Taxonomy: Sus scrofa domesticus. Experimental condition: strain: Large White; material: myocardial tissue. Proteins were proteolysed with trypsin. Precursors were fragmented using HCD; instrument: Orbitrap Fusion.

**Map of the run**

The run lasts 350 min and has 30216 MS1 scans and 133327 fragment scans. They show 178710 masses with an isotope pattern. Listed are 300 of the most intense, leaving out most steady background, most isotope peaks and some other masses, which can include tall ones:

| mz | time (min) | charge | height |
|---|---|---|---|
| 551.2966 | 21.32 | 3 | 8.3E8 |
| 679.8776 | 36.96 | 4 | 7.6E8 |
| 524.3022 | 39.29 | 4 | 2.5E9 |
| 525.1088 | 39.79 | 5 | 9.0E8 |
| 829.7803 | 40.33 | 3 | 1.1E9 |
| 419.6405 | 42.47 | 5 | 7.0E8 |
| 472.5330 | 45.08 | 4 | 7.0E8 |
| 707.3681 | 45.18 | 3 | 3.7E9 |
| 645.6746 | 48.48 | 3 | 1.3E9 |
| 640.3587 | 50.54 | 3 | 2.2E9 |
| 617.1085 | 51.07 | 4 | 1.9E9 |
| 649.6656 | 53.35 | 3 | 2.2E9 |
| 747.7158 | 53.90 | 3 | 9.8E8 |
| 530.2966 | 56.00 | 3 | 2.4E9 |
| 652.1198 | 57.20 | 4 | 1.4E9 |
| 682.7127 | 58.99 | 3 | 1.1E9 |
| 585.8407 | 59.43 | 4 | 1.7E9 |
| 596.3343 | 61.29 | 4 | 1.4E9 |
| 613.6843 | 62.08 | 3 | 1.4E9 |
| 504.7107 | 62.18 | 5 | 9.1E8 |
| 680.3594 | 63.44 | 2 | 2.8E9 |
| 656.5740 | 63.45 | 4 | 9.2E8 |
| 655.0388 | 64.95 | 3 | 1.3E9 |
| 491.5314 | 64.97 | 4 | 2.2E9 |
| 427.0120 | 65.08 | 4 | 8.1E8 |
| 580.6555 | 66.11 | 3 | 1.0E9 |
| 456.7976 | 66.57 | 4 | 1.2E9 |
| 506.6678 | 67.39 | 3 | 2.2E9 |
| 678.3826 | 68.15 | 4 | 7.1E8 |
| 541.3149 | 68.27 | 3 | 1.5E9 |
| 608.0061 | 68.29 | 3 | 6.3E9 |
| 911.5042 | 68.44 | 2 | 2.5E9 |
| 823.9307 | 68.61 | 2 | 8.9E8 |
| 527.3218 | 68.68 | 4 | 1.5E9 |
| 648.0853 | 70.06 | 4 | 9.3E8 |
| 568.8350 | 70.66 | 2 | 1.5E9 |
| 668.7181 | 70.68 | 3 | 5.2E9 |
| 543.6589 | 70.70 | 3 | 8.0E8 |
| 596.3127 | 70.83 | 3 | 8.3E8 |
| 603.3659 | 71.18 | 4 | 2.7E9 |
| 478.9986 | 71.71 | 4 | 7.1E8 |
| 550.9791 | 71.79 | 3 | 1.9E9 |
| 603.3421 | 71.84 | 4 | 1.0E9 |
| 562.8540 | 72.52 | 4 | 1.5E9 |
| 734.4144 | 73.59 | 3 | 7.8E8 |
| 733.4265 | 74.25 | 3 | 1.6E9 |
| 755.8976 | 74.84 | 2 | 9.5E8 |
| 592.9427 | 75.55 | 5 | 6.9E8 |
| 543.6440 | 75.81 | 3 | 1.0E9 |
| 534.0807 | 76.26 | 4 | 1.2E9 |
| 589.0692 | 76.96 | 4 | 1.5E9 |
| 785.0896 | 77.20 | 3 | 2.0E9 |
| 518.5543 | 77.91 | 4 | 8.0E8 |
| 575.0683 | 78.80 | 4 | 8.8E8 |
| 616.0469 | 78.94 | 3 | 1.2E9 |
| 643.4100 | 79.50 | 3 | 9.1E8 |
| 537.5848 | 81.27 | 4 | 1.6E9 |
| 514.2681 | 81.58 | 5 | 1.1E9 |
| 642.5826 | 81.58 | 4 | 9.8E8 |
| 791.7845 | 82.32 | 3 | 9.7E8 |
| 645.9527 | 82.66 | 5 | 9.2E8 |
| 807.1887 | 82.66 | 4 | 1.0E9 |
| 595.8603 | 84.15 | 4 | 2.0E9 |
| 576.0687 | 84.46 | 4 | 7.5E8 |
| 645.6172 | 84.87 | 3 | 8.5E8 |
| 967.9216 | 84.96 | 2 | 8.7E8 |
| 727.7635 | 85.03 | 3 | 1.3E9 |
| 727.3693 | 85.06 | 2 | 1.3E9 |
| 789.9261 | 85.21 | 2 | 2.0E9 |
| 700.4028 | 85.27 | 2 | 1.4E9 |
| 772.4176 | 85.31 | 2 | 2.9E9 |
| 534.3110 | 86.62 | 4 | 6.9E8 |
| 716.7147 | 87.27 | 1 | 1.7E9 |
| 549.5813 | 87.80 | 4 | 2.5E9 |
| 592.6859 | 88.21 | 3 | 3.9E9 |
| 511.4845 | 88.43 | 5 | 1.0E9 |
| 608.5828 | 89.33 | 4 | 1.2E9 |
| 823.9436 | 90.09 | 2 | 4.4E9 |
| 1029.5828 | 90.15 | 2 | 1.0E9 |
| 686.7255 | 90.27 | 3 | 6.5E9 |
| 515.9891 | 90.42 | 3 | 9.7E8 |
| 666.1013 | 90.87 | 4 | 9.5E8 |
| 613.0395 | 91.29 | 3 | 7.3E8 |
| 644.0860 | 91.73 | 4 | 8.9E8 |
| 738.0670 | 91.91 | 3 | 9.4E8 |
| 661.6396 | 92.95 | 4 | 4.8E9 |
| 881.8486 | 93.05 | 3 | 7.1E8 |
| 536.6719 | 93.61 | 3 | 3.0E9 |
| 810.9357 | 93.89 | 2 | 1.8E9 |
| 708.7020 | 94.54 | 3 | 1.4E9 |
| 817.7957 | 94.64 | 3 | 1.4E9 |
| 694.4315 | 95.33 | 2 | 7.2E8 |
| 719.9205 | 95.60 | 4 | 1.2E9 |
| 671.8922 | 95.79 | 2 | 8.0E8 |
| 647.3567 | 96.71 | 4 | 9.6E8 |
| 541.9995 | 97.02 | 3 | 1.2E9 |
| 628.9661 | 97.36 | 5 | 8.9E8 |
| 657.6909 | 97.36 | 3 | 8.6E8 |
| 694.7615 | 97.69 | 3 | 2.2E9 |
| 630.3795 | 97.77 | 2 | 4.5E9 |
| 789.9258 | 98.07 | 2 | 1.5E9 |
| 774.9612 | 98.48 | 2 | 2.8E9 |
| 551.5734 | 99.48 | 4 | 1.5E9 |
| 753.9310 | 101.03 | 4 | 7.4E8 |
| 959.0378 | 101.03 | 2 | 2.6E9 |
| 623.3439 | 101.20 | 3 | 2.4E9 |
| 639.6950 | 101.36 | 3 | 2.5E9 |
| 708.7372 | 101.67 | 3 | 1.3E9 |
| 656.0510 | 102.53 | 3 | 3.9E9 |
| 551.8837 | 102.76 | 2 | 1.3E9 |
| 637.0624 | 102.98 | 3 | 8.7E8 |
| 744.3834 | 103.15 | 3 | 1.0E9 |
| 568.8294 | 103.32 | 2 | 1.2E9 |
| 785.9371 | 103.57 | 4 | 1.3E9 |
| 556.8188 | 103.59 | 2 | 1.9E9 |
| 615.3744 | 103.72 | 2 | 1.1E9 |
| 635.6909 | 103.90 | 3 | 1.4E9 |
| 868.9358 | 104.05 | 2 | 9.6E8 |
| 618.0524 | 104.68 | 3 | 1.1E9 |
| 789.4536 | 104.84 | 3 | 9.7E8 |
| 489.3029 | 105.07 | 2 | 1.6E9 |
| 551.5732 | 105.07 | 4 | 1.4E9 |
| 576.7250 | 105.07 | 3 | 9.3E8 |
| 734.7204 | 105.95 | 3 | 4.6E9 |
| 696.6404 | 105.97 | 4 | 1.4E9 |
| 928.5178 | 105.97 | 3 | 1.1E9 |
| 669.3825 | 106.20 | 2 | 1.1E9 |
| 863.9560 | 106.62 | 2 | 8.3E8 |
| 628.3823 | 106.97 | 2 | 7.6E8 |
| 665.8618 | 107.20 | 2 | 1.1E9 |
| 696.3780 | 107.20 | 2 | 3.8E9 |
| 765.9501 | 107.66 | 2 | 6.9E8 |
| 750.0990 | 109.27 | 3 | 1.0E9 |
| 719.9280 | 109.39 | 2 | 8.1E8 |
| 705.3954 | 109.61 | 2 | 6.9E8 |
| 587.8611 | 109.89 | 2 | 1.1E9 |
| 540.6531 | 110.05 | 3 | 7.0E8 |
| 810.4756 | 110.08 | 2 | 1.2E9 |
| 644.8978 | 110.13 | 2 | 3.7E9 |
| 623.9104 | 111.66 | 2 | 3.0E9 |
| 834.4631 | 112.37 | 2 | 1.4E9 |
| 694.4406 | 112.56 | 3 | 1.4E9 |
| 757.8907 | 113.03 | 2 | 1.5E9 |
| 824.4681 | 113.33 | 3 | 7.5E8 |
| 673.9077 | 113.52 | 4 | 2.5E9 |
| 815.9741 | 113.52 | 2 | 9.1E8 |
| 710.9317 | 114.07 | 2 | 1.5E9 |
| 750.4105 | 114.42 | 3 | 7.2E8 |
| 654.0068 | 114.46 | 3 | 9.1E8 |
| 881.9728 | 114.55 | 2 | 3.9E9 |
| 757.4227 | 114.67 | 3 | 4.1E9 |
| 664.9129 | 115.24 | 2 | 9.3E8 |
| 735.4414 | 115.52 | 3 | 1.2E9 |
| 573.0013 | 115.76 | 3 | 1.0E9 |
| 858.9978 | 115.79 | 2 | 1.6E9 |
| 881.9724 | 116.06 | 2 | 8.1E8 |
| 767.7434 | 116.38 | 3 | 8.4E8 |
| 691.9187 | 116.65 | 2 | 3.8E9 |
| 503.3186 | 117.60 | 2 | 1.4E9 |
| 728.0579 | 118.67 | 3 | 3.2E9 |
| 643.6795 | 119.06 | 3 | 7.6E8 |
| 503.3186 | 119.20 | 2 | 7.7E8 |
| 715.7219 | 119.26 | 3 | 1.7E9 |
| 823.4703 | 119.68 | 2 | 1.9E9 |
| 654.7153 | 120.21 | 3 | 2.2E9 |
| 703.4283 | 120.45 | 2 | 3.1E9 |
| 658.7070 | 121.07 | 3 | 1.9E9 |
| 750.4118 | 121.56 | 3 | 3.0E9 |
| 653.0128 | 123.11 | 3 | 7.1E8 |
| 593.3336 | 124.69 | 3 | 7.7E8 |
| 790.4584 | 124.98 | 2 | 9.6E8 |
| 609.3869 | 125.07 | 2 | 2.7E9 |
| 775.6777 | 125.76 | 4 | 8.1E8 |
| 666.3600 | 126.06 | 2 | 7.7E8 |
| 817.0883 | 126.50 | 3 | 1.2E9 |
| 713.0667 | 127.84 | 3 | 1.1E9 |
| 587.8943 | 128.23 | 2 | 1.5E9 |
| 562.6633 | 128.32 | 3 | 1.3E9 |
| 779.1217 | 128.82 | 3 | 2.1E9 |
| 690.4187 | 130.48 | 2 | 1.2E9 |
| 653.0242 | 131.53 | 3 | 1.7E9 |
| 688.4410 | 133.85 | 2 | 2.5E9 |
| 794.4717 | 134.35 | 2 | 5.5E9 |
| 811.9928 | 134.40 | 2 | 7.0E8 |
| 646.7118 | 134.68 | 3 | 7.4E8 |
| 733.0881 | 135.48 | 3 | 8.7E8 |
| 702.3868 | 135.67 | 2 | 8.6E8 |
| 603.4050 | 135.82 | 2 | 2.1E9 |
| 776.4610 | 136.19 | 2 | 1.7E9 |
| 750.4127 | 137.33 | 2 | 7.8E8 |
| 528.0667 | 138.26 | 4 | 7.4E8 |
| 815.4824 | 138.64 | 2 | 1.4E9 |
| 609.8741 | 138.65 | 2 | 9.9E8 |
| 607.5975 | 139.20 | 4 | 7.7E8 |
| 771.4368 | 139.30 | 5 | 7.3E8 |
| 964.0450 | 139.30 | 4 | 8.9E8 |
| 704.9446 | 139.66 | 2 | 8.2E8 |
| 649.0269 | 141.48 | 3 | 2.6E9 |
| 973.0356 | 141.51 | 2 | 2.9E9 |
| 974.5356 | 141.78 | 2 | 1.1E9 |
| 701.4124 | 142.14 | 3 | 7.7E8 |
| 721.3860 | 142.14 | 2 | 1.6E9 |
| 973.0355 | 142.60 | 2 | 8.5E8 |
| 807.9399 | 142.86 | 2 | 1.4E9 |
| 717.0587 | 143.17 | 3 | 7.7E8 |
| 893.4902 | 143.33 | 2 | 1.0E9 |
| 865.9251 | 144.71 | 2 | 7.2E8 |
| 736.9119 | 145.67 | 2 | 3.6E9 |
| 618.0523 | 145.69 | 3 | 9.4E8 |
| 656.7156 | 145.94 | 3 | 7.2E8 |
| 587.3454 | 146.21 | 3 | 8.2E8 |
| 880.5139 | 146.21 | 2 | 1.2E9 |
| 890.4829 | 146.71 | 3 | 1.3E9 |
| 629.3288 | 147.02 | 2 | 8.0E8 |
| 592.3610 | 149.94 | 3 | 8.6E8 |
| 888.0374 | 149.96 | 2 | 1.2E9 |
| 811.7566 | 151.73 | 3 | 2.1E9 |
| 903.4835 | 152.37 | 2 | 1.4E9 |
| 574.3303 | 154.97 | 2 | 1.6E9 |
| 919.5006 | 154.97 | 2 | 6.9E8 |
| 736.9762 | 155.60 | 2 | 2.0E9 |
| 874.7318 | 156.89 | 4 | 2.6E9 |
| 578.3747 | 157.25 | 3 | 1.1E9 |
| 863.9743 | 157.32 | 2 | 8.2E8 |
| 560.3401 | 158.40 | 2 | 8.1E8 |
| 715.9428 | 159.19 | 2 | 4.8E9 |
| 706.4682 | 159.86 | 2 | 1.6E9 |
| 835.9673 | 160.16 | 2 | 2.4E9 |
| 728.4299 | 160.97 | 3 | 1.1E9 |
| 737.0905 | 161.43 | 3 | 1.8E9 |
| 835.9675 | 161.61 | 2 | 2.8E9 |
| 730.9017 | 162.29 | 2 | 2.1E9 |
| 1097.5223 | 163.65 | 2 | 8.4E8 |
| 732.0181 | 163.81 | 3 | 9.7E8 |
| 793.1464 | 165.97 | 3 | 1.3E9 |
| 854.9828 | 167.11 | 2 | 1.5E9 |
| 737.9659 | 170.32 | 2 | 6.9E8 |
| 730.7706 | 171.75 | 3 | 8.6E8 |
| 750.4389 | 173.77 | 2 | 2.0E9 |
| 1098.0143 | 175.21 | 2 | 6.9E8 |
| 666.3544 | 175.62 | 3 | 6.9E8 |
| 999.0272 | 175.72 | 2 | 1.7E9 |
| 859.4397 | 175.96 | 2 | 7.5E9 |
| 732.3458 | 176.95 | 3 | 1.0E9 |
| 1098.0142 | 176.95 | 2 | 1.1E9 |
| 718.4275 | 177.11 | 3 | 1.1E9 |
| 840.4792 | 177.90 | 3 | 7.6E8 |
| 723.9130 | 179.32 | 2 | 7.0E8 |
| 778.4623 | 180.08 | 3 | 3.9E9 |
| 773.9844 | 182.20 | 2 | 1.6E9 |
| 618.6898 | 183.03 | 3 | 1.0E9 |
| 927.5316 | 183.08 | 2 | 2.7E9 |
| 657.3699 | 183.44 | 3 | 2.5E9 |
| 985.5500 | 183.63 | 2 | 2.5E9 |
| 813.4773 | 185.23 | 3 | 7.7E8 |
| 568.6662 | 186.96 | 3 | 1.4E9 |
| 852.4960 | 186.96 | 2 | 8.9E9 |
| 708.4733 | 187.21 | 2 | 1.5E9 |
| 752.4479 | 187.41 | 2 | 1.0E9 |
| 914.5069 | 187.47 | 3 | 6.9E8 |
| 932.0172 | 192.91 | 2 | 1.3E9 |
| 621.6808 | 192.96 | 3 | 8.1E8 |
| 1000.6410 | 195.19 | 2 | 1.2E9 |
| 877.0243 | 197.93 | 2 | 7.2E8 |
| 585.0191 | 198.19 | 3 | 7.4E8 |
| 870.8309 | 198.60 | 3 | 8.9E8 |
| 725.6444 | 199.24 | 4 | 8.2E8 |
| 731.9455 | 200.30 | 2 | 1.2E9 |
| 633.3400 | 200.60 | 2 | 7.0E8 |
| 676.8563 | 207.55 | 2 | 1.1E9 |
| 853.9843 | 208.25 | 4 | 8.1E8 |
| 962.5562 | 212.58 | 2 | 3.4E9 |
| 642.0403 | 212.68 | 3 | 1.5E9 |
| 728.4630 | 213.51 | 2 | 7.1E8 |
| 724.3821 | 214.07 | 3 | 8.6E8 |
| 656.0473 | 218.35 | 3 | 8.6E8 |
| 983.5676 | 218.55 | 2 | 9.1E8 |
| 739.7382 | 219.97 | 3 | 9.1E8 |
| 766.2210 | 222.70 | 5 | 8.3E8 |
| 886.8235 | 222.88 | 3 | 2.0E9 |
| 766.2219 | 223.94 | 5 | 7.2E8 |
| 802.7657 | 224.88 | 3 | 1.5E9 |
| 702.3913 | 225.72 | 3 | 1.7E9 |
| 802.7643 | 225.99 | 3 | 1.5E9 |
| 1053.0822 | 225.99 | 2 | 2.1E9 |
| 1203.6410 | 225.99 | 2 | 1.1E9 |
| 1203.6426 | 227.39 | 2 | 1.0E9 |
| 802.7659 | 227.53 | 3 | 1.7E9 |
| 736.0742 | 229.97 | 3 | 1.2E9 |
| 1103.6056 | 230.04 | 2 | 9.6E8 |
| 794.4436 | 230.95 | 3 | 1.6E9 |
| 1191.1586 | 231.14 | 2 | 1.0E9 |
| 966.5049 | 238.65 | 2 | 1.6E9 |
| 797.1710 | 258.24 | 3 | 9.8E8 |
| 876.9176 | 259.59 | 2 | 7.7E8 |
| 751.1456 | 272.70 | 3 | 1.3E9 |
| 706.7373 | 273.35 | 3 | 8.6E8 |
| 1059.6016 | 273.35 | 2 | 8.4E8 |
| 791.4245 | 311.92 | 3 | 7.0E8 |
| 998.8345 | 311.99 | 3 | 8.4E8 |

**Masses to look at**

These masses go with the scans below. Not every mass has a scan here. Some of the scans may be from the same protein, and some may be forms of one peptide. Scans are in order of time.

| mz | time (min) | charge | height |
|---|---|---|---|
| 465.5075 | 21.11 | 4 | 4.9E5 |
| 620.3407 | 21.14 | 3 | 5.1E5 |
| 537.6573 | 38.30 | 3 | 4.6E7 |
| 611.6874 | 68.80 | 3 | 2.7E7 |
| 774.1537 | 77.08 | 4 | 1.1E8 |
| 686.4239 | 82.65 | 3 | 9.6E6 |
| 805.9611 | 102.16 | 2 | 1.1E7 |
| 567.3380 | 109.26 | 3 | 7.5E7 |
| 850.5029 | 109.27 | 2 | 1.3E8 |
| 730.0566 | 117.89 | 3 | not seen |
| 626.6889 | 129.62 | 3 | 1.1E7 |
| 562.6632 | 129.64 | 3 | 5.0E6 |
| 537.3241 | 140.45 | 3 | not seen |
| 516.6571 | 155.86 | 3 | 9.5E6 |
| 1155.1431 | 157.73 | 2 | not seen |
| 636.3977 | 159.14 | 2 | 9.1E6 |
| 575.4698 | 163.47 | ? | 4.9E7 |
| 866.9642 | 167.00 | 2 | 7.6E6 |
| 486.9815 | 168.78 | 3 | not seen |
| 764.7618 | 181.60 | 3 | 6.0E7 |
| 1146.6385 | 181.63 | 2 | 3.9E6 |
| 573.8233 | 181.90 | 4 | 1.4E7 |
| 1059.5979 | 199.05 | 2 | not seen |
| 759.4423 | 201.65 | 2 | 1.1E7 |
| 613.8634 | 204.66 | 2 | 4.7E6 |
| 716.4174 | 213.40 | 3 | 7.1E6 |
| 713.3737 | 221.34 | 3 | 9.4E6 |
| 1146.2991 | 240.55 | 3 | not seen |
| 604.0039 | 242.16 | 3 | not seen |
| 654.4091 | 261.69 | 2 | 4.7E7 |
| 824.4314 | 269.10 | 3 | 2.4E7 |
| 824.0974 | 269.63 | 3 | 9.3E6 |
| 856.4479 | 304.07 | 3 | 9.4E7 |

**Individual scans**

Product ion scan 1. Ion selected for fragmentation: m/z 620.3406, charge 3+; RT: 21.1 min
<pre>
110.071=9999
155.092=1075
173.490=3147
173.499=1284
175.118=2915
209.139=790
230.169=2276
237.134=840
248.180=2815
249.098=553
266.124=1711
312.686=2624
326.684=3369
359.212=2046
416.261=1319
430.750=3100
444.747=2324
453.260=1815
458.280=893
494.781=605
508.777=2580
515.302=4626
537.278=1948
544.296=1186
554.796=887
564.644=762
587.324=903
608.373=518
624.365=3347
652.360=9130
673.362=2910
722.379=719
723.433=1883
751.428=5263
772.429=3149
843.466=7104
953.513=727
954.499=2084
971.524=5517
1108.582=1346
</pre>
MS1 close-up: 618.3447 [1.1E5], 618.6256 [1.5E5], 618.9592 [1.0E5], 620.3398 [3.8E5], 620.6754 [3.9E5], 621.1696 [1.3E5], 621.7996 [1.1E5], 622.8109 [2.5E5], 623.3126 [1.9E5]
Ranked matches:
#1 (tmt)-EVGHVHQAVQEAAVR [99%]
Explained peaks:
  110.071 imm H
  175.118 y1
  209.139 int HV-CO
  230.169 cleaved tag
  237.134 int HV
  266.124 int HQ
  326.684 b4 2+
  359.212 b1
  416.261 y4
  444.747 b6 2+
  458.280 b2
  508.777 b7 2+
  515.302 b3
  544.296 b8 2+
  554.796 y10 2+
  624.365 a4
  652.360 b4
  673.362 y6
  722.379 b11 2+
  723.433 a5
  751.428 b5
  772.429 y7
  843.466 y8
  953.513 y9-H2O
  954.499 y9-NH3
  971.524 y9
  1108.582 y10

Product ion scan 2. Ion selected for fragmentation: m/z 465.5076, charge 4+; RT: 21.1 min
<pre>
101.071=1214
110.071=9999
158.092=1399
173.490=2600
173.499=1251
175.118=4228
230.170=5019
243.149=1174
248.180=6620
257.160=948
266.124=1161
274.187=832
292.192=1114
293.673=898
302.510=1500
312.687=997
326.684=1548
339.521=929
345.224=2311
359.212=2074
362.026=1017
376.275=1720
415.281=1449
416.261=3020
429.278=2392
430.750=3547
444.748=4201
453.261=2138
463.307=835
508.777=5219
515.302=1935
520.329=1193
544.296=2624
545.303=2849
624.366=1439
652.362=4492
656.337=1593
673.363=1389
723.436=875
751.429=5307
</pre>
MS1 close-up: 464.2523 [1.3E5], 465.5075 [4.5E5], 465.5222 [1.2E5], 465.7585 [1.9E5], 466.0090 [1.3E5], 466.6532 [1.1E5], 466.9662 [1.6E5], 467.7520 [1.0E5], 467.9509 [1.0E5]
Same neutral mass as scan 1, at another charge and at about the same time. The peaks in common include scan 1's b4 2+, b5, b6 2+, b7 2+, b8 2+, y1, y4 and y6.
Ranked matches:
#1 (tmt)-EVGHVHQAVQEAAVR [99%]
Explained peaks:
  101.071 imm Q
  110.071 imm H
  158.092 y1-NH3
  175.118 y1
  230.170 cleaved tag
  257.160 y2-NH3
  266.124 int HQ
  274.187 y2
  326.684 b4 2+
  339.521 b7 3+
  345.224 y3
  359.212 b1
  416.261 y4
  444.748 b6 2+
  508.777 b7 2+
  515.302 b3
  544.296 b8 2+
  545.303 y5
  624.366 a4
  652.362 b4
  656.337 y6-NH3
  673.363 y6
  723.436 a5
  751.429 b5

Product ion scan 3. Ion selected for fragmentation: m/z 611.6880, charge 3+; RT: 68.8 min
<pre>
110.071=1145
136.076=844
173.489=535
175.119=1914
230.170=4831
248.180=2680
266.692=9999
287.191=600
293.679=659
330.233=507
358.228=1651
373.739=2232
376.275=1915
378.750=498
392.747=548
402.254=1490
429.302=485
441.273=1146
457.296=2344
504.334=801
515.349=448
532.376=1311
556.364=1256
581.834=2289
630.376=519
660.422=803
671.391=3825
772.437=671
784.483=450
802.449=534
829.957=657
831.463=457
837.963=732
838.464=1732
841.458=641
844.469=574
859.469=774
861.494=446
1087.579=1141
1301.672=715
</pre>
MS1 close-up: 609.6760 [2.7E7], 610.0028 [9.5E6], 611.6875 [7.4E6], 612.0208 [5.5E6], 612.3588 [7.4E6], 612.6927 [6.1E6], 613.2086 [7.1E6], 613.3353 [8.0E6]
Ranked matches:
#1 (tmt)-GAVVDTSLDVDK(tmt)R [99%]
Explained peaks:
  175.119 y1
  230.170 cleaved tag
  266.692 y2 2+
  287.191 b1
  330.233 a2
  358.228 b2
  373.739 y4 2+
  429.302 a3
  457.296 b3
  515.349 y2-NH3
  532.376 y2
  556.364 b4
  581.834 y8 2+
  630.376 y3-NH3
  671.391 b5
  772.437 b6
  841.458 b7-H2O
  844.469 y5-NH3
  859.469 b7
  861.494 y5
  1087.579 b9
  1301.672 b11

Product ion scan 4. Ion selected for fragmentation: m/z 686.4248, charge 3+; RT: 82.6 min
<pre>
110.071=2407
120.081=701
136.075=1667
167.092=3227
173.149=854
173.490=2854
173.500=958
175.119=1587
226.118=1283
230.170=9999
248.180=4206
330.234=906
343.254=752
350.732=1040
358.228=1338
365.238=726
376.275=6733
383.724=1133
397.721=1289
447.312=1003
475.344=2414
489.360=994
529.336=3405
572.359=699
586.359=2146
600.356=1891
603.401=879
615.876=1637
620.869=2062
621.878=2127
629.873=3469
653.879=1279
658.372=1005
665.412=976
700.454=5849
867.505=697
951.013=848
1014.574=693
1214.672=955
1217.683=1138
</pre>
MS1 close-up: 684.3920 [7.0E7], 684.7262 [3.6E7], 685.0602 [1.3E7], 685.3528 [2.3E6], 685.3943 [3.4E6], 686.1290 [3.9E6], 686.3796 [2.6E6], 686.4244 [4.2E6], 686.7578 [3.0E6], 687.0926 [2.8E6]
Ranked matches:
#1 (tmt)-K(tmt)ILEDNSVPQVK(tmt) [98%]
Explained peaks:
  230.170 cleaved tag
  350.732 y4 2+
  376.275 y1
  475.344 y2
  529.336 b5 2+
  586.359 b6 2+
  603.401 y3
  620.869 b7-H2O 2+
  629.873 b7 2+
  700.454 y4

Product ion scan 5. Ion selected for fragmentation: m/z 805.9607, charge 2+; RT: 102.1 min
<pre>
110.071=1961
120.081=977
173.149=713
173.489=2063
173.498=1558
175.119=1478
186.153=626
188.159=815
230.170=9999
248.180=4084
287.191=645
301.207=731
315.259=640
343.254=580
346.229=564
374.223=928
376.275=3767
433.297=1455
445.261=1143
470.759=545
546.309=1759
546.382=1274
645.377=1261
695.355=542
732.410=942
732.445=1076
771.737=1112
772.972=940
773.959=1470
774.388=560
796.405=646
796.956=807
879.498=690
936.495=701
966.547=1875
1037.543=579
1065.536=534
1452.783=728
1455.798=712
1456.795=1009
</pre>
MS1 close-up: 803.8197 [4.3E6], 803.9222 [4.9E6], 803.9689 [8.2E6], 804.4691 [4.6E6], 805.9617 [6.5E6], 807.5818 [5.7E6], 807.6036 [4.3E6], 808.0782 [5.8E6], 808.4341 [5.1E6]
Ranked matches:
#1 (tmt)-GSATVSFGELGK(tmt) [99%]
Explained peaks:
  120.081 imm F
  230.170 cleaved tag
  287.191 b1
  346.229 a2
  374.223 b2
  376.275 y1
  433.297 y2
  445.261 b3
  546.309 b4
  546.382 y3
  645.377 b5
  732.410 b6
  732.445 y5
  796.956 precursor-H2O 2+
  936.495 b8
  966.547 y7
  1037.543 a9
  1065.536 b9

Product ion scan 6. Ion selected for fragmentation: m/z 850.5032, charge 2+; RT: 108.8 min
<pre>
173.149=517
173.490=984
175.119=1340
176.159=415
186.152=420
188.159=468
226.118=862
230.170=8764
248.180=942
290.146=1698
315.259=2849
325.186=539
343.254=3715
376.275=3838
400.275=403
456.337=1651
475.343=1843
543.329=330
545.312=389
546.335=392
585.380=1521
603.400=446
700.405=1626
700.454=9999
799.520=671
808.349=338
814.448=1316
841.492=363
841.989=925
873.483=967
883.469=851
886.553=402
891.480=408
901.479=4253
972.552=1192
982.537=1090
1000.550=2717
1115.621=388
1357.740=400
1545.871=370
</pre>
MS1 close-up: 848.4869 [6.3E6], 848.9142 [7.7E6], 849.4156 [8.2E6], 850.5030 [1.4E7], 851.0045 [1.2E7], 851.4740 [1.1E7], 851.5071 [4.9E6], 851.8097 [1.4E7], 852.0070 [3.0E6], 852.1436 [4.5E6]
Against scan 4, this peptide measures about 357.26 Da lighter. Recurring here: scan 4's y1, y2, y3 and y4.
Ranked matches:
#1 (tmt)-ILEDNSVPQVK(tmt) [99%]
Explained peaks:
  226.118 int PQ
  230.170 cleaved tag
  315.259 a1
  325.186 int VPQ
  343.254 b1
  376.275 y1
  456.337 b2
  475.343 y2
  585.380 b3
  603.400 y3
  700.405 b4
  700.454 y4
  799.520 y5
  814.448 b5
  841.492 precursor-H2O 2+
  841.989 precursor-NH3 2+
  873.483 a6
  883.469 b6-H2O
  886.553 y6
  901.479 b6
  972.552 a7
  982.537 b7-H2O
  1000.550 b7
  1115.621 y8
  1357.740 y10

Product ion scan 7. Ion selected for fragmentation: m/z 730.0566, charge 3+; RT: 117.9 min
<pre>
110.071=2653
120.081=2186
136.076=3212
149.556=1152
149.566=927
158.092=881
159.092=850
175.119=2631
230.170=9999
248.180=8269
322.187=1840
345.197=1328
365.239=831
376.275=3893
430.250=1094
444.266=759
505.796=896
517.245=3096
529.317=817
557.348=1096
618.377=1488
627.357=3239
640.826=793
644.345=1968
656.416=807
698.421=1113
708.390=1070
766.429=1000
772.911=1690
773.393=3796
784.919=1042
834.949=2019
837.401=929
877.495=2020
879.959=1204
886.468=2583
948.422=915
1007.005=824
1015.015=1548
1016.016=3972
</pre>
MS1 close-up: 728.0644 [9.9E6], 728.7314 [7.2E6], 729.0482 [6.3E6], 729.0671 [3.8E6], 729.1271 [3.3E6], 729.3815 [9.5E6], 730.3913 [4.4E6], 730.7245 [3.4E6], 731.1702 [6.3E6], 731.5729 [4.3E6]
Ranked matches:
#1 (tmt)-AEVDELYEQVRPLGQGR [99%]
Explained peaks:
  136.076 imm Y
  158.092 y1-NH3
  175.119 y1
  230.170 cleaved tag
  430.250 b2
  505.796 y9 2+
  529.317 b3
  627.357 y6
  644.345 b4
  708.390 y12 2+
  766.429 y7-NH3
  772.911 y13 2+
  773.393 b5
  879.959 y15 2+
  886.468 b6

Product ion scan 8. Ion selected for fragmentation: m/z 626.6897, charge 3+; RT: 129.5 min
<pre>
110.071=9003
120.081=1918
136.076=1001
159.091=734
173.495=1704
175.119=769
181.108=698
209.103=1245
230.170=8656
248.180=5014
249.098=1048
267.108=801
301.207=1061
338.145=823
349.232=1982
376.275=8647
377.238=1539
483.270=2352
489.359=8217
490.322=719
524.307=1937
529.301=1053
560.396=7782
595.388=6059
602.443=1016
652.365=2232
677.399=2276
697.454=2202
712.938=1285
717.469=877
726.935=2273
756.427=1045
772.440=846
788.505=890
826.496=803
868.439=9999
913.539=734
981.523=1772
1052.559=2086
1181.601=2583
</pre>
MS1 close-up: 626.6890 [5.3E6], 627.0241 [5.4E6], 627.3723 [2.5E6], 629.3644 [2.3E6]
Ranked matches:
#1 (tmt)-FFQTDIAEHALK(tmt) [99%]
Explained peaks:
  110.071 imm H
  120.081 imm F
  181.108 int HA-CO
  209.103 int HA
  230.170 cleaved tag
  249.098 int EH-H2O
  267.108 int EH
  338.145 int AEH
  349.232 y4 2+
  376.275 y1
  377.238 b1
  489.359 y2
  524.307 b2
  560.396 y3
  652.365 b3
  697.454 y4
  826.496 y5
  868.439 b5
  981.523 b6
  1052.559 b7
  1181.601 b8

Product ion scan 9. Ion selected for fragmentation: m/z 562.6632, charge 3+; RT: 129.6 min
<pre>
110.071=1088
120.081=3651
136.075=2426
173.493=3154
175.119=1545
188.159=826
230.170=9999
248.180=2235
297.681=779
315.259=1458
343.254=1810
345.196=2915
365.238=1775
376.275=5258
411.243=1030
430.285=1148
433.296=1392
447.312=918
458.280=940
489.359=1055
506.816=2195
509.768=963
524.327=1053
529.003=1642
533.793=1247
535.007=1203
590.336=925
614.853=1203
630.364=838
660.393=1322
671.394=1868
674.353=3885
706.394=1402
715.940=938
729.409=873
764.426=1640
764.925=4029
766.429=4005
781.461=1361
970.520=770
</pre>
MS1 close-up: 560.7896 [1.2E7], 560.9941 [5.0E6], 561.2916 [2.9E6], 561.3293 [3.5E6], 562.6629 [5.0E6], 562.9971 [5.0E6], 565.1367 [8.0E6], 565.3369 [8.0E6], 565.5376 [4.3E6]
Ranked matches: not identified

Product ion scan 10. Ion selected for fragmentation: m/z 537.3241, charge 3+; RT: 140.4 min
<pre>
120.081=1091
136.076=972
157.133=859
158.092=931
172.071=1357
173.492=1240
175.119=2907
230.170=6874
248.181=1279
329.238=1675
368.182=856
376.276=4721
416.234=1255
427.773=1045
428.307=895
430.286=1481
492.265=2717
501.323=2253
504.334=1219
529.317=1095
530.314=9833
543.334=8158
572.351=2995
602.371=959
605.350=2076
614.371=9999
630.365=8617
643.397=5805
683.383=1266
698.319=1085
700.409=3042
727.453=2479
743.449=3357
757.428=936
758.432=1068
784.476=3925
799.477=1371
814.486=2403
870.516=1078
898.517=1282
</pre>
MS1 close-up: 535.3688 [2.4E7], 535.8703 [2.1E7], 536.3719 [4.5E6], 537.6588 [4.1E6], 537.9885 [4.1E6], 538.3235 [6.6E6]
Ranked matches:
#1 (tmt)-ADILDAALLRPGR [90%]
Explained peaks:
  158.092 y1-NH3
  175.119 y1
  230.170 cleaved tag
  416.234 b2
  501.323 a3
  529.317 b3
  757.428 b5

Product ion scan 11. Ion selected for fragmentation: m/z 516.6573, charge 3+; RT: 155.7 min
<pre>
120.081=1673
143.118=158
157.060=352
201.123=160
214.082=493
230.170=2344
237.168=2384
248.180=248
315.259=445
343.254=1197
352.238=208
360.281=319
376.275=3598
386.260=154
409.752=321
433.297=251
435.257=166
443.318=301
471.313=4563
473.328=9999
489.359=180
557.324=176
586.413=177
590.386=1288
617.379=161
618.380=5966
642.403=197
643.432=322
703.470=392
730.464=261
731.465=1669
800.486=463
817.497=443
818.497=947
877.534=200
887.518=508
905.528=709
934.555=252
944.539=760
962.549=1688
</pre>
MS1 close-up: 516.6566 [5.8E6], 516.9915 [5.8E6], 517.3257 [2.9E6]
Ranked matches:
#1 (tmt)-IPPPPSSLPGK(tmt) [99%]
Explained peaks:
  230.170 cleaved tag
  315.259 a1
  343.254 b1
  376.275 y1
  433.297 y2
  643.432 y4
  703.470 a5
  730.464 y5
  731.465 b5
  800.486 b6-H2O
  817.497 y6
  818.497 b6
  877.534 a7
  887.518 b7-H2O
  905.528 b7

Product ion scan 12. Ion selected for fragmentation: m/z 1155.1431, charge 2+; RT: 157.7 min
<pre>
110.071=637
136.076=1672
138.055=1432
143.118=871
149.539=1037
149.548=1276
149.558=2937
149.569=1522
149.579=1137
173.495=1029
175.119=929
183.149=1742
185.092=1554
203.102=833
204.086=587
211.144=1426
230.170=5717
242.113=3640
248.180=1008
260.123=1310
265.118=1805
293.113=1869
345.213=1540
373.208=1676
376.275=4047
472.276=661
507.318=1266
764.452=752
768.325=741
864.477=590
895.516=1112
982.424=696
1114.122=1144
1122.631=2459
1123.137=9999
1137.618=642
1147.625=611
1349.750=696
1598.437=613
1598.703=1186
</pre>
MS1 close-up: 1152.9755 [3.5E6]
Ranked matches:
#1 (tmt)-TIRPM(ox)DIETIEASVMK(tmt) as its M+1 isotope [65%]
#2 (tmt)-TIRP(ox)MDIETIEASVMK(tmt) as its M+1 isotope [10%]
#3 something else [25%]
Explained peaks (top candidate):
  230.170 cleaved tag
  376.275 y1
  507.318 y2
  764.452 y5
  895.516 b6-CH4SO
  1122.631 precursor-CH4SO 2+
  1123.137 precursor-CH4SO 2+ M+1
  1349.750 y10

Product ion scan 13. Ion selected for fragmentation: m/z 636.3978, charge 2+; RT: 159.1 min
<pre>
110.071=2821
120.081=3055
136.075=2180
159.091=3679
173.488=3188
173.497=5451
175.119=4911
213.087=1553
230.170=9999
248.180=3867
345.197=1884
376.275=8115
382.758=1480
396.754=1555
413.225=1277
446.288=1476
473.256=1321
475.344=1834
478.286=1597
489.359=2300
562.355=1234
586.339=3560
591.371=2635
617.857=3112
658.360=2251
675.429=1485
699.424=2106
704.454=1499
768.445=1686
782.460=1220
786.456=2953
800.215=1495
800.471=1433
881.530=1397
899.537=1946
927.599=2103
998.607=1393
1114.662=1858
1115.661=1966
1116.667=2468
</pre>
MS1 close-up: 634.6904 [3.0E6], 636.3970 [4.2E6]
Ranked matches:
#1 (tmt)-DQLLSLVVR [99%]
Explained peaks:
  175.119 y1
  230.170 cleaved tag
  345.197 b1
  473.256 b2
  586.339 b3
  699.424 b4
  768.445 b5-H2O
  786.456 b5
  881.530 b6-H2O
  899.537 b6
  927.599 y8
  998.607 b7

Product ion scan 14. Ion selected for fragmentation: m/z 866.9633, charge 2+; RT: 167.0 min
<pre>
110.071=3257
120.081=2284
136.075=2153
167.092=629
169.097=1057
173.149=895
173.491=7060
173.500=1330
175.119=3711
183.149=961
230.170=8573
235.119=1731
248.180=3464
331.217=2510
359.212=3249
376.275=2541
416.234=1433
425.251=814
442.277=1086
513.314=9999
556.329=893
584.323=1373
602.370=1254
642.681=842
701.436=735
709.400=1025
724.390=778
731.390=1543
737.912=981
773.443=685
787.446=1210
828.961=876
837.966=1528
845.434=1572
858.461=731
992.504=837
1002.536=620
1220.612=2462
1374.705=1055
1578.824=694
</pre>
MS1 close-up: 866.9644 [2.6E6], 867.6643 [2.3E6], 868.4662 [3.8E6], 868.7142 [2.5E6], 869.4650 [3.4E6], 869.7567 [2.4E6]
Ranked matches:
#1 (tmt)-EGPAFNFLDAPAVR [99%]
Explained peaks:
  120.081 imm F
  169.097 int PA
  175.119 y1
  230.170 cleaved tag
  331.217 a1
  359.212 b1
  416.234 b2
  425.251 y4-NH3
  442.277 y4
  513.314 y5
  556.329 a4
  584.323 b4
  731.390 b5
  845.434 b6
  992.504 b7
  1002.536 y9
  1220.612 b9
  1374.705 y13

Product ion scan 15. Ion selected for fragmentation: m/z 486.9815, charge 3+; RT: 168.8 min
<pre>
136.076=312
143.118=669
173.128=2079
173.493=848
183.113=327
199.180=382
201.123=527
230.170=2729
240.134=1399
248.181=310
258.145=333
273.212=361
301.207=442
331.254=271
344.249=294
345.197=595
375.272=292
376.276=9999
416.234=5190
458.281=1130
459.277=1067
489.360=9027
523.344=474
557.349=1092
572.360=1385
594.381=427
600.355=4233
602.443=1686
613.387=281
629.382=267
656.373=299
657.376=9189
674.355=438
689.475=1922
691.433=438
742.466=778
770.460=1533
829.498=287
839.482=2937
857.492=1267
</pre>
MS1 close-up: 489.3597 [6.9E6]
Ranked matches:
#1 (tmt)-ADAIGLSLIK(tmt) [99%]
Explained peaks:
  173.128 int LS-CO
  183.113 int LS-H2O
  201.123 int LS
  230.170 cleaved tag
  240.134 int GLS-H2O
  258.145 int GLS
  273.212 a1
  301.207 b1
  376.276 y1
  416.234 b2
  459.277 a3
  489.360 y2
  572.360 a4
  600.355 b4
  602.443 y3
  629.382 a5
  657.376 b5
  689.475 y4
  742.466 a6
  770.460 b6
  829.498 a7
  839.482 b7-H2O
  857.492 b7

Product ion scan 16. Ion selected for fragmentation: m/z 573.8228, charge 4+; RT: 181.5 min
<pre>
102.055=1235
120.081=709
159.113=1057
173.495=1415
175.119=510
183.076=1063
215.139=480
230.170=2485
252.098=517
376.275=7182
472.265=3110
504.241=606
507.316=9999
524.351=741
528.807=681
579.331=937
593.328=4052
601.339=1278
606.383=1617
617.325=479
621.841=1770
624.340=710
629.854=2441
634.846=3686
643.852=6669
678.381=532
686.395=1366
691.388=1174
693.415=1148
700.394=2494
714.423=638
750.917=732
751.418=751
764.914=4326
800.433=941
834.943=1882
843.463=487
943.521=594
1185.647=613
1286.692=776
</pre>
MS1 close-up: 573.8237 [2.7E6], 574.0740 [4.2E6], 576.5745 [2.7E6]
Ranked matches:
#1 (tmt)-TIRPMDIETIEASVMK(tmt) [99%]
Explained peaks:
  102.055 imm E
  215.139 int TI
  230.170 cleaved tag
  376.275 y1
  472.265 b6 2+
  507.316 y2
  528.807 b7 2+
  593.328 b8 2+
  606.383 y3
  634.846 b9-H2O 2+
  643.852 b9 2+
  691.388 b10-H2O 2+
  693.415 y4
  700.394 b10 2+
  764.914 b11 2+
  800.433 b12 2+
  834.943 b13-H2O 2+
  943.521 b6
  1185.647 b8
  1286.692 b9

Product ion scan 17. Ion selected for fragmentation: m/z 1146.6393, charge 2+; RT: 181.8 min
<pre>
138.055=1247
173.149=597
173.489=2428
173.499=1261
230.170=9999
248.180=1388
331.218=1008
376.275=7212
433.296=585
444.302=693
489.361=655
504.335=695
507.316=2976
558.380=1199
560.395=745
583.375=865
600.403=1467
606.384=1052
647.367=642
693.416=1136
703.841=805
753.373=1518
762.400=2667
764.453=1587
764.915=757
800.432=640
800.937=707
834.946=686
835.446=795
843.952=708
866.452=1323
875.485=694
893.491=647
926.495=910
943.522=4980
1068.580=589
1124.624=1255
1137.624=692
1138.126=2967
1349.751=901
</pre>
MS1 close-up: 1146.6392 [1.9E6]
Same neutral mass as scan 16, in a different charge state and at about the same time. Recurring here: that scan's b6, b11 2+, b12 2+, y1, y2, y3 and y4.
Ranked matches:
#1 (tmt)-TIRPMDIETIEASVMK(tmt) [99%]
Explained peaks:
  230.170 cleaved tag
  331.218 b1
  376.275 y1
  444.302 b2
  507.316 y2
  583.375 b3-NH3
  600.403 b3
  606.384 y3
  693.416 y4
  764.453 y5
  764.915 b11 2+
  800.432 b12 2+
  800.937 b12 2+ M+1
  834.946 b13-H2O 2+
  835.446 b13-H2O 2+ M+1
  843.952 b13 2+
  875.485 y6-H2O
  893.491 y6
  926.495 b6-NH3
  943.522 b6
  1137.624 precursor-H2O 2+
  1138.126 precursor-NH3 2+
  1349.751 y10

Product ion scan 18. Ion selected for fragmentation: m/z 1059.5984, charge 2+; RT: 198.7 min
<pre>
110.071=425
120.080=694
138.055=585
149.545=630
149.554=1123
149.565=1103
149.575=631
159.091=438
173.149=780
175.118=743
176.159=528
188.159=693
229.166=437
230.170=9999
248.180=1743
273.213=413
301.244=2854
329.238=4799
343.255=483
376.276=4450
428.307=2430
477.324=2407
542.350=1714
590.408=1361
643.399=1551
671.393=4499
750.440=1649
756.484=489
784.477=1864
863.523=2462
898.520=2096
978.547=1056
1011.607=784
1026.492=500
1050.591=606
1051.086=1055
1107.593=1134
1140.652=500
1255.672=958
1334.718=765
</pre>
Ranked matches:
#1 (tmt)-VVNEINIEDLC(cam)LTK(tmt) [99%]
Explained peaks:
  230.170 cleaved tag
  301.244 a1
  329.238 b1
  376.276 y1
  428.307 b2
  477.324 y2
  542.350 b3
  590.408 y3
  643.399 a4
  671.393 b4
  750.440 y4
  756.484 a5
  784.477 b5
  863.523 y5
  898.520 b6
  978.547 y6
  1011.607 b7
  1050.591 precursor-H2O 2+
  1051.086 precursor-NH3 2+
  1107.593 y7
  1140.652 b8
  1255.672 b9
  1334.718 y9

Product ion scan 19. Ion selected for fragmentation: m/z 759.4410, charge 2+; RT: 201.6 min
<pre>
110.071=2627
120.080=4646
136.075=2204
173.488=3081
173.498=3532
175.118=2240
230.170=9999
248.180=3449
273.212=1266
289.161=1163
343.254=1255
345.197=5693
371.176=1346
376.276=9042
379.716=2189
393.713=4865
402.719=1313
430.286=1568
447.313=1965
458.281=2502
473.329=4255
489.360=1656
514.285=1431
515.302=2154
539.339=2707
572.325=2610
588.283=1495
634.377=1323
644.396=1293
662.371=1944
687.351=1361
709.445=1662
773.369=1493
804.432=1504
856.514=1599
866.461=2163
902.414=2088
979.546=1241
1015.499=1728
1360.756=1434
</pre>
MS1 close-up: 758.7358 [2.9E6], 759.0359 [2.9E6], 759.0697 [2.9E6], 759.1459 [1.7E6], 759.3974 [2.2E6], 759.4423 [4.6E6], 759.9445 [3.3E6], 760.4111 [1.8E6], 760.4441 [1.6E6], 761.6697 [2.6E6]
Ranked matches:
#1 (tmt)-DLGFFGIYK(tmt) [99%]
Explained peaks:
  120.080 imm F
  136.075 imm Y
  230.170 cleaved tag
  345.197 b1
  376.276 y1
  430.286 a2
  458.281 b2
  515.302 b3
  539.339 y2
  634.377 a4
  662.371 b4
  709.445 y4
  856.514 y5
  866.461 b6
  979.546 b7

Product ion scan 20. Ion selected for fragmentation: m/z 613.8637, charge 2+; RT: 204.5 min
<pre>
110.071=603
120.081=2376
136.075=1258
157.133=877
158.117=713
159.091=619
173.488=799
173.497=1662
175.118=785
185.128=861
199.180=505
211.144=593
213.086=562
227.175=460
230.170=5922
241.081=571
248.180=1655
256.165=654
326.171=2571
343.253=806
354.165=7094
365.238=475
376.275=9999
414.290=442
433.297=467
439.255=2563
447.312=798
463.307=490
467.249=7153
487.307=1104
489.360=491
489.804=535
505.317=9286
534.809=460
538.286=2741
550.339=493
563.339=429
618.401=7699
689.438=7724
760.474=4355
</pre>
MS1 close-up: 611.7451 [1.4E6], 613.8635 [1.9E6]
Ranked matches:
#1 (ac)-EVVPAEIAK(tmt) [85%]
#2 something else [15%]
Explained peaks:
  230.170 cleaved tag
  376.275 y1
  439.255 a4
  447.312 y2
  467.249 b4
  538.286 b5
  689.438 y4
  760.474 y5

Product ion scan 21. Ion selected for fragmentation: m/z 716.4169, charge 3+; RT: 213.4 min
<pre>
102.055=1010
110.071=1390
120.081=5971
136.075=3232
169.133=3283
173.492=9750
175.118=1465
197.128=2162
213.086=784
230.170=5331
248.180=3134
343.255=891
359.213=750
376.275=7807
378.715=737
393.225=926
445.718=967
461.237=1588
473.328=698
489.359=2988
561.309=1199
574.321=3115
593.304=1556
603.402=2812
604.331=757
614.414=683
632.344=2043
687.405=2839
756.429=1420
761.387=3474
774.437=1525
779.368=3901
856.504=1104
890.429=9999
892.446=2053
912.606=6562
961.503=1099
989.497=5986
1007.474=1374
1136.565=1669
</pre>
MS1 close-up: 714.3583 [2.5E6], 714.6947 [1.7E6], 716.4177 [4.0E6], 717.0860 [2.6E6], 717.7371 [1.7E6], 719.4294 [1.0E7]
Ranked matches:
#1 (tmt)-TTEAEEVFVPVLNIK(tmt) [99%]
Explained peaks:
  102.055 imm E
  120.081 imm F
  169.133 int VP-CO
  197.128 int VP
  230.170 cleaved tag
  376.275 y1
  489.359 y2
  561.309 b3
  603.402 y3
  632.344 b4
  761.387 b5
  890.429 b6
  912.606 y6
  961.503 a7
  989.497 b7
  1136.565 b8
Likely co-fragmented peptide: (tmt)-AC(cam)LISM(ox)GYDLGEAEFAR (3+, m/z 716.68): y1 175.118, y3 393.225, b2 461.237, b3 574.321, y5 593.304, b4 687.405, b5 774.437, y7 779.368, y8 892.446, y9 1007.474

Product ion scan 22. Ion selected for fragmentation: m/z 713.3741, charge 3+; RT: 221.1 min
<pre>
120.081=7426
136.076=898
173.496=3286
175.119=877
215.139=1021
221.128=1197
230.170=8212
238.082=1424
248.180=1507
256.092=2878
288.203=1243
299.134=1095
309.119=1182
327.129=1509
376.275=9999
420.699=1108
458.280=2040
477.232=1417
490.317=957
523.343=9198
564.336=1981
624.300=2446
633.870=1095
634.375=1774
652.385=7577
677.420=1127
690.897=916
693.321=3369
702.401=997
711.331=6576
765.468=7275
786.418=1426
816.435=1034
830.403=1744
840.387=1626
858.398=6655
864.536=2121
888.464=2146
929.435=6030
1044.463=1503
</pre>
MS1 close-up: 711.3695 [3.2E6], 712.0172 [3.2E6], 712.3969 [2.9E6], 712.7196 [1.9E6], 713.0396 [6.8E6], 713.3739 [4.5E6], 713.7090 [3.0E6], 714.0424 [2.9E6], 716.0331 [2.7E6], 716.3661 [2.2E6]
Ranked matches: no reliable match

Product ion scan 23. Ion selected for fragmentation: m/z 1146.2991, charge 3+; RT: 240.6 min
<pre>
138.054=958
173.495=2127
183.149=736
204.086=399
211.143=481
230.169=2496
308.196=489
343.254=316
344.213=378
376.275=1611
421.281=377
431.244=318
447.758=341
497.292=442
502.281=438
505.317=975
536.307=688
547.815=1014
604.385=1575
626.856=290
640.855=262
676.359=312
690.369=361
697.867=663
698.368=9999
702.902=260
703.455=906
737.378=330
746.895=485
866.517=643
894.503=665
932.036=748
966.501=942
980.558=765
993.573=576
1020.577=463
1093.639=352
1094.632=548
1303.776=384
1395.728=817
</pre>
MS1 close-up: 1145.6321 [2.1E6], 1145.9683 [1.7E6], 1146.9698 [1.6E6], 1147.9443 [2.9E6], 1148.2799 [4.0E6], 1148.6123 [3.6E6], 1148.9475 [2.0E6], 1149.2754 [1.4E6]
Ranked matches:
#1 (tmt)-SNRHVAVTNMNEHSSRSHSIFLINVK(tmt) as its M+1 isotope [35%]
#2 (tmt)-SNRHVAVTNMNEHSSRSHSIFLIN(deam)VK(tmt) [20%]
#3 something else [45%]
Explained peaks (top candidate):
  230.169 cleaved tag
  376.275 y1
  431.244 b2
  447.758 b6 2+
  497.292 b7 2+
  547.815 b8 2+
  866.517 a6
  894.503 b6
  993.573 b7
  1094.632 b8

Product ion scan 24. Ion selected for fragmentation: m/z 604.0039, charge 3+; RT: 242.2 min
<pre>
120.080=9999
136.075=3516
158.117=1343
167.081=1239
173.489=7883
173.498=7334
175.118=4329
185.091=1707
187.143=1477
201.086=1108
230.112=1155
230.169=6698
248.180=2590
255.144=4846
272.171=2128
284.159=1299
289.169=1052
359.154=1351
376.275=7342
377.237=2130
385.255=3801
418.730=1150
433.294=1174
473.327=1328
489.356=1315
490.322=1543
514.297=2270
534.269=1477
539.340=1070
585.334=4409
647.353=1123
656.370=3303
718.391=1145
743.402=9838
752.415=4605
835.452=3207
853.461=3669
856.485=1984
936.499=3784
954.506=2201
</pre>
Ranked matches:
#1 (tmt)-FLDFTTLSAAELPR [99%]
Explained peaks:
  120.080 imm F
  175.118 y1
  201.086 int AE
  230.112 int SAA
  230.169 cleaved tag
  255.144 y2-NH3
  272.171 y2
  359.154 int SAAE
  377.237 b1
  385.255 y3
  490.322 b2
  514.297 y4
  585.334 y5
  656.370 y6
  743.402 y7
  752.415 b4
  835.452 b5-H2O
  853.461 b5
  856.485 y8
  936.499 b6-H2O
  954.506 b6

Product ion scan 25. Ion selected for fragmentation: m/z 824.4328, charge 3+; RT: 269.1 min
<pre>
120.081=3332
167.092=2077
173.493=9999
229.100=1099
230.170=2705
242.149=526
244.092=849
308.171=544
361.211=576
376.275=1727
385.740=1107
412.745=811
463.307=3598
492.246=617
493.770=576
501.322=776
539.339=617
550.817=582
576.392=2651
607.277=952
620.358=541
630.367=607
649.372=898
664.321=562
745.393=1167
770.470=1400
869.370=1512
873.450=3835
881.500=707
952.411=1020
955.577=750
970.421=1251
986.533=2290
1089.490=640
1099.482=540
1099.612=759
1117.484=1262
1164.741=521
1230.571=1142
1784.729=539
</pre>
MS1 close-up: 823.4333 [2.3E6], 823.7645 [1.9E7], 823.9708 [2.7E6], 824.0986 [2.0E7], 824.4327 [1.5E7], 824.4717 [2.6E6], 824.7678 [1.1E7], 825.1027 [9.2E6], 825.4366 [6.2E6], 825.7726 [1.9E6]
Ranked matches:
#1 (tmt)-MQQQQPLRSVM(ox)TEEYK(tmt) as its M+1 isotope [80%]
#2 something else [20%]
Explained peaks:
  230.170 cleaved tag
  361.211 b1
  376.275 y1
  539.339 y2
  745.393 b4
  873.450 b5

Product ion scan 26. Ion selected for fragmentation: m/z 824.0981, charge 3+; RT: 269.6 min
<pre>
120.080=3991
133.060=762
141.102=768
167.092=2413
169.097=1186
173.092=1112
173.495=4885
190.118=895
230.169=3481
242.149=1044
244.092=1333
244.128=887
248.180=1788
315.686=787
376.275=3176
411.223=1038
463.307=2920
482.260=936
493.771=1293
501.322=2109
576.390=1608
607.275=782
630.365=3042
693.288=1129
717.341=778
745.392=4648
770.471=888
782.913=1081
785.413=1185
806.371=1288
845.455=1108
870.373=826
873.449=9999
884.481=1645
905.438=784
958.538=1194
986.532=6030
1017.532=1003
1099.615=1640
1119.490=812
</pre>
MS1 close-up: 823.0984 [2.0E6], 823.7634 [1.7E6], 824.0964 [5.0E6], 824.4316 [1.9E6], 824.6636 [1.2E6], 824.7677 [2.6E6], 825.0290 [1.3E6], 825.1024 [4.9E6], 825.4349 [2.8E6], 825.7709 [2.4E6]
Ranked matches:
#1 (tmt)-MQQQQPLRSVM(ox)TEEYK(tmt) [60%]
#2 something else [40%]
Explained peaks:
  230.169 cleaved tag
  376.275 y1
  745.392 b4
  845.455 a5
  873.449 b5

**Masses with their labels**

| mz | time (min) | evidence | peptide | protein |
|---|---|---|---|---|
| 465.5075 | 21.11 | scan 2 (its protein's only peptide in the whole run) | (tmt)-EVGHVHQAVQEAAVR | phenylalanine--tRNA ligase (A0A8D0ZPE6) (rests on one peptide) |
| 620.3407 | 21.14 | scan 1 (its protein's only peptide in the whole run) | (tmt)-EVGHVHQAVQEAAVR | phenylalanine--tRNA ligase (A0A8D0ZPE6) (rests on one peptide) |
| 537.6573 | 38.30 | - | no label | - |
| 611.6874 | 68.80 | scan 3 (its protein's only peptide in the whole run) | (tmt)-GAVVDTSLDVDK(tmt)R | DHRS7B (rests on one peptide) |
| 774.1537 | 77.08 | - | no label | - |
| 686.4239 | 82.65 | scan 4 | (tmt)-K(tmt)ILEDNSVPQVK(tmt) | PDHB |
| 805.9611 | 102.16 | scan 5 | (tmt)-GSATVSFGELGK(tmt) | NDUFAF5 |
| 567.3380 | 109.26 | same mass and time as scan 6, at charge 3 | (tmt)-ILEDNSVPQVK(tmt) | PDHB |
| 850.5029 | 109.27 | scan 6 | (tmt)-ILEDNSVPQVK(tmt) | PDHB |
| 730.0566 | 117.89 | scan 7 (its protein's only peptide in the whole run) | (tmt)-AEVDELYEQVRPLGQGR | Serine/threonine-protein kinase SBK2 (A0A8D1S5X0) (rests on one peptide) |
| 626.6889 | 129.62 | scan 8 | (tmt)-FFQTDIAEHALK(tmt) | NDUFAF5 |
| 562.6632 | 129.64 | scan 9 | no label | - |
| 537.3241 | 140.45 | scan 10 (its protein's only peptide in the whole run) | (tmt)-ADILDAALLRPGR | SPG7 (rests on one peptide) |
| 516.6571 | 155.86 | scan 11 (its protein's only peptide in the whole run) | (tmt)-IPPPPSSLPGK(tmt) | Signal peptide peptidase-like 2B (A0A8D0PNT7) (rests on one peptide) |
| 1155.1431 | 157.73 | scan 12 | (tmt)-TIRPM(ox)DIETIEASVMK(tmt) as its M+1 isotope (uncertain) | PDHB, if the peptide is right |
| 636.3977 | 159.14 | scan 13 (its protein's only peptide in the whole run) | (tmt)-DQLLSLVVR | GIMAP4 (rests on one peptide) |
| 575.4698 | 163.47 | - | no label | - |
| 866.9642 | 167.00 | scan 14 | (tmt)-EGPAFNFLDAPAVR | PDHB |
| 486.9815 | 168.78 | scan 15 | (tmt)-ADAIGLSLIK(tmt) | Glycerol-3-phosphate dehydrogenase [NAD(+)] (D2XN65) |
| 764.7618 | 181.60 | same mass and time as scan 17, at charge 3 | (tmt)-TIRPMDIETIEASVMK(tmt) | PDHB |
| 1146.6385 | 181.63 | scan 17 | (tmt)-TIRPMDIETIEASVMK(tmt) | PDHB |
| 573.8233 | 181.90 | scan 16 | (tmt)-TIRPMDIETIEASVMK(tmt) | PDHB |
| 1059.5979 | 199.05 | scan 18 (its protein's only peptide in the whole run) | (tmt)-VVNEINIEDLC(cam)LTK(tmt) | CISD2 (rests on one peptide) |
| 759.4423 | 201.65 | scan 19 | (tmt)-DLGFFGIYK(tmt) | Solute carrier family 25 member 13 (A0A8D1GDJ9) |
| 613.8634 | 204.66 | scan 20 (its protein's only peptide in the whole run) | (ac)-EVVPAEIAK(tmt) | Uncharacterized protein (A0A8D0PXH5) (rests on one peptide) |
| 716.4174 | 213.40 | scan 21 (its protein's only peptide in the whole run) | (tmt)-TTEAEEVFVPVLNIK(tmt) | PRUNE (rests on one peptide) |
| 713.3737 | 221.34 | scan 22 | no label | - |
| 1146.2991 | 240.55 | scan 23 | (tmt)-SNRHVAVTNMNEHSSRSHSIFLINVK(tmt) as its M+1 isotope (only a guess) | KIF5B, if the peptide is right |
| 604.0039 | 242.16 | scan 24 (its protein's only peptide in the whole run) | (tmt)-FLDFTTLSAAELPR | RFTN1 (rests on one peptide) |
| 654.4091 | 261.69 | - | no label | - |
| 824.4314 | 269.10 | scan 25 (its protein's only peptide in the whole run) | (tmt)-MQQQQPLRSVM(ox)TEEYK(tmt) as its M+1 isotope (uncertain) | FUBP1, if the peptide is right (rests on one peptide) |
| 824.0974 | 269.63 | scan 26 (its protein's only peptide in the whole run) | (tmt)-MQQQQPLRSVM(ox)TEEYK(tmt) (uncertain) | FUBP1, if the peptide is right (rests on one peptide) |
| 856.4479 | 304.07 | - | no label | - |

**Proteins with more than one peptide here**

- Scans 4, 6, 14, 16 and 17: 4 peptides of Pyruvate dehydrogenase E1 component subunit beta (PDHB, A0A4X1VHD7). These scans cover residues 272-287, 313-326 and 338-349 of its 361 residues. Scan 12 may belong here too.
- Scans 5 and 8: 2 peptides of Arginine-hydroxylase NDUFAF5, mitochondrial (NDUFAF5, A0A4X1UW13). These scans cover residues 115-126 and 322-333 of its 345 residues.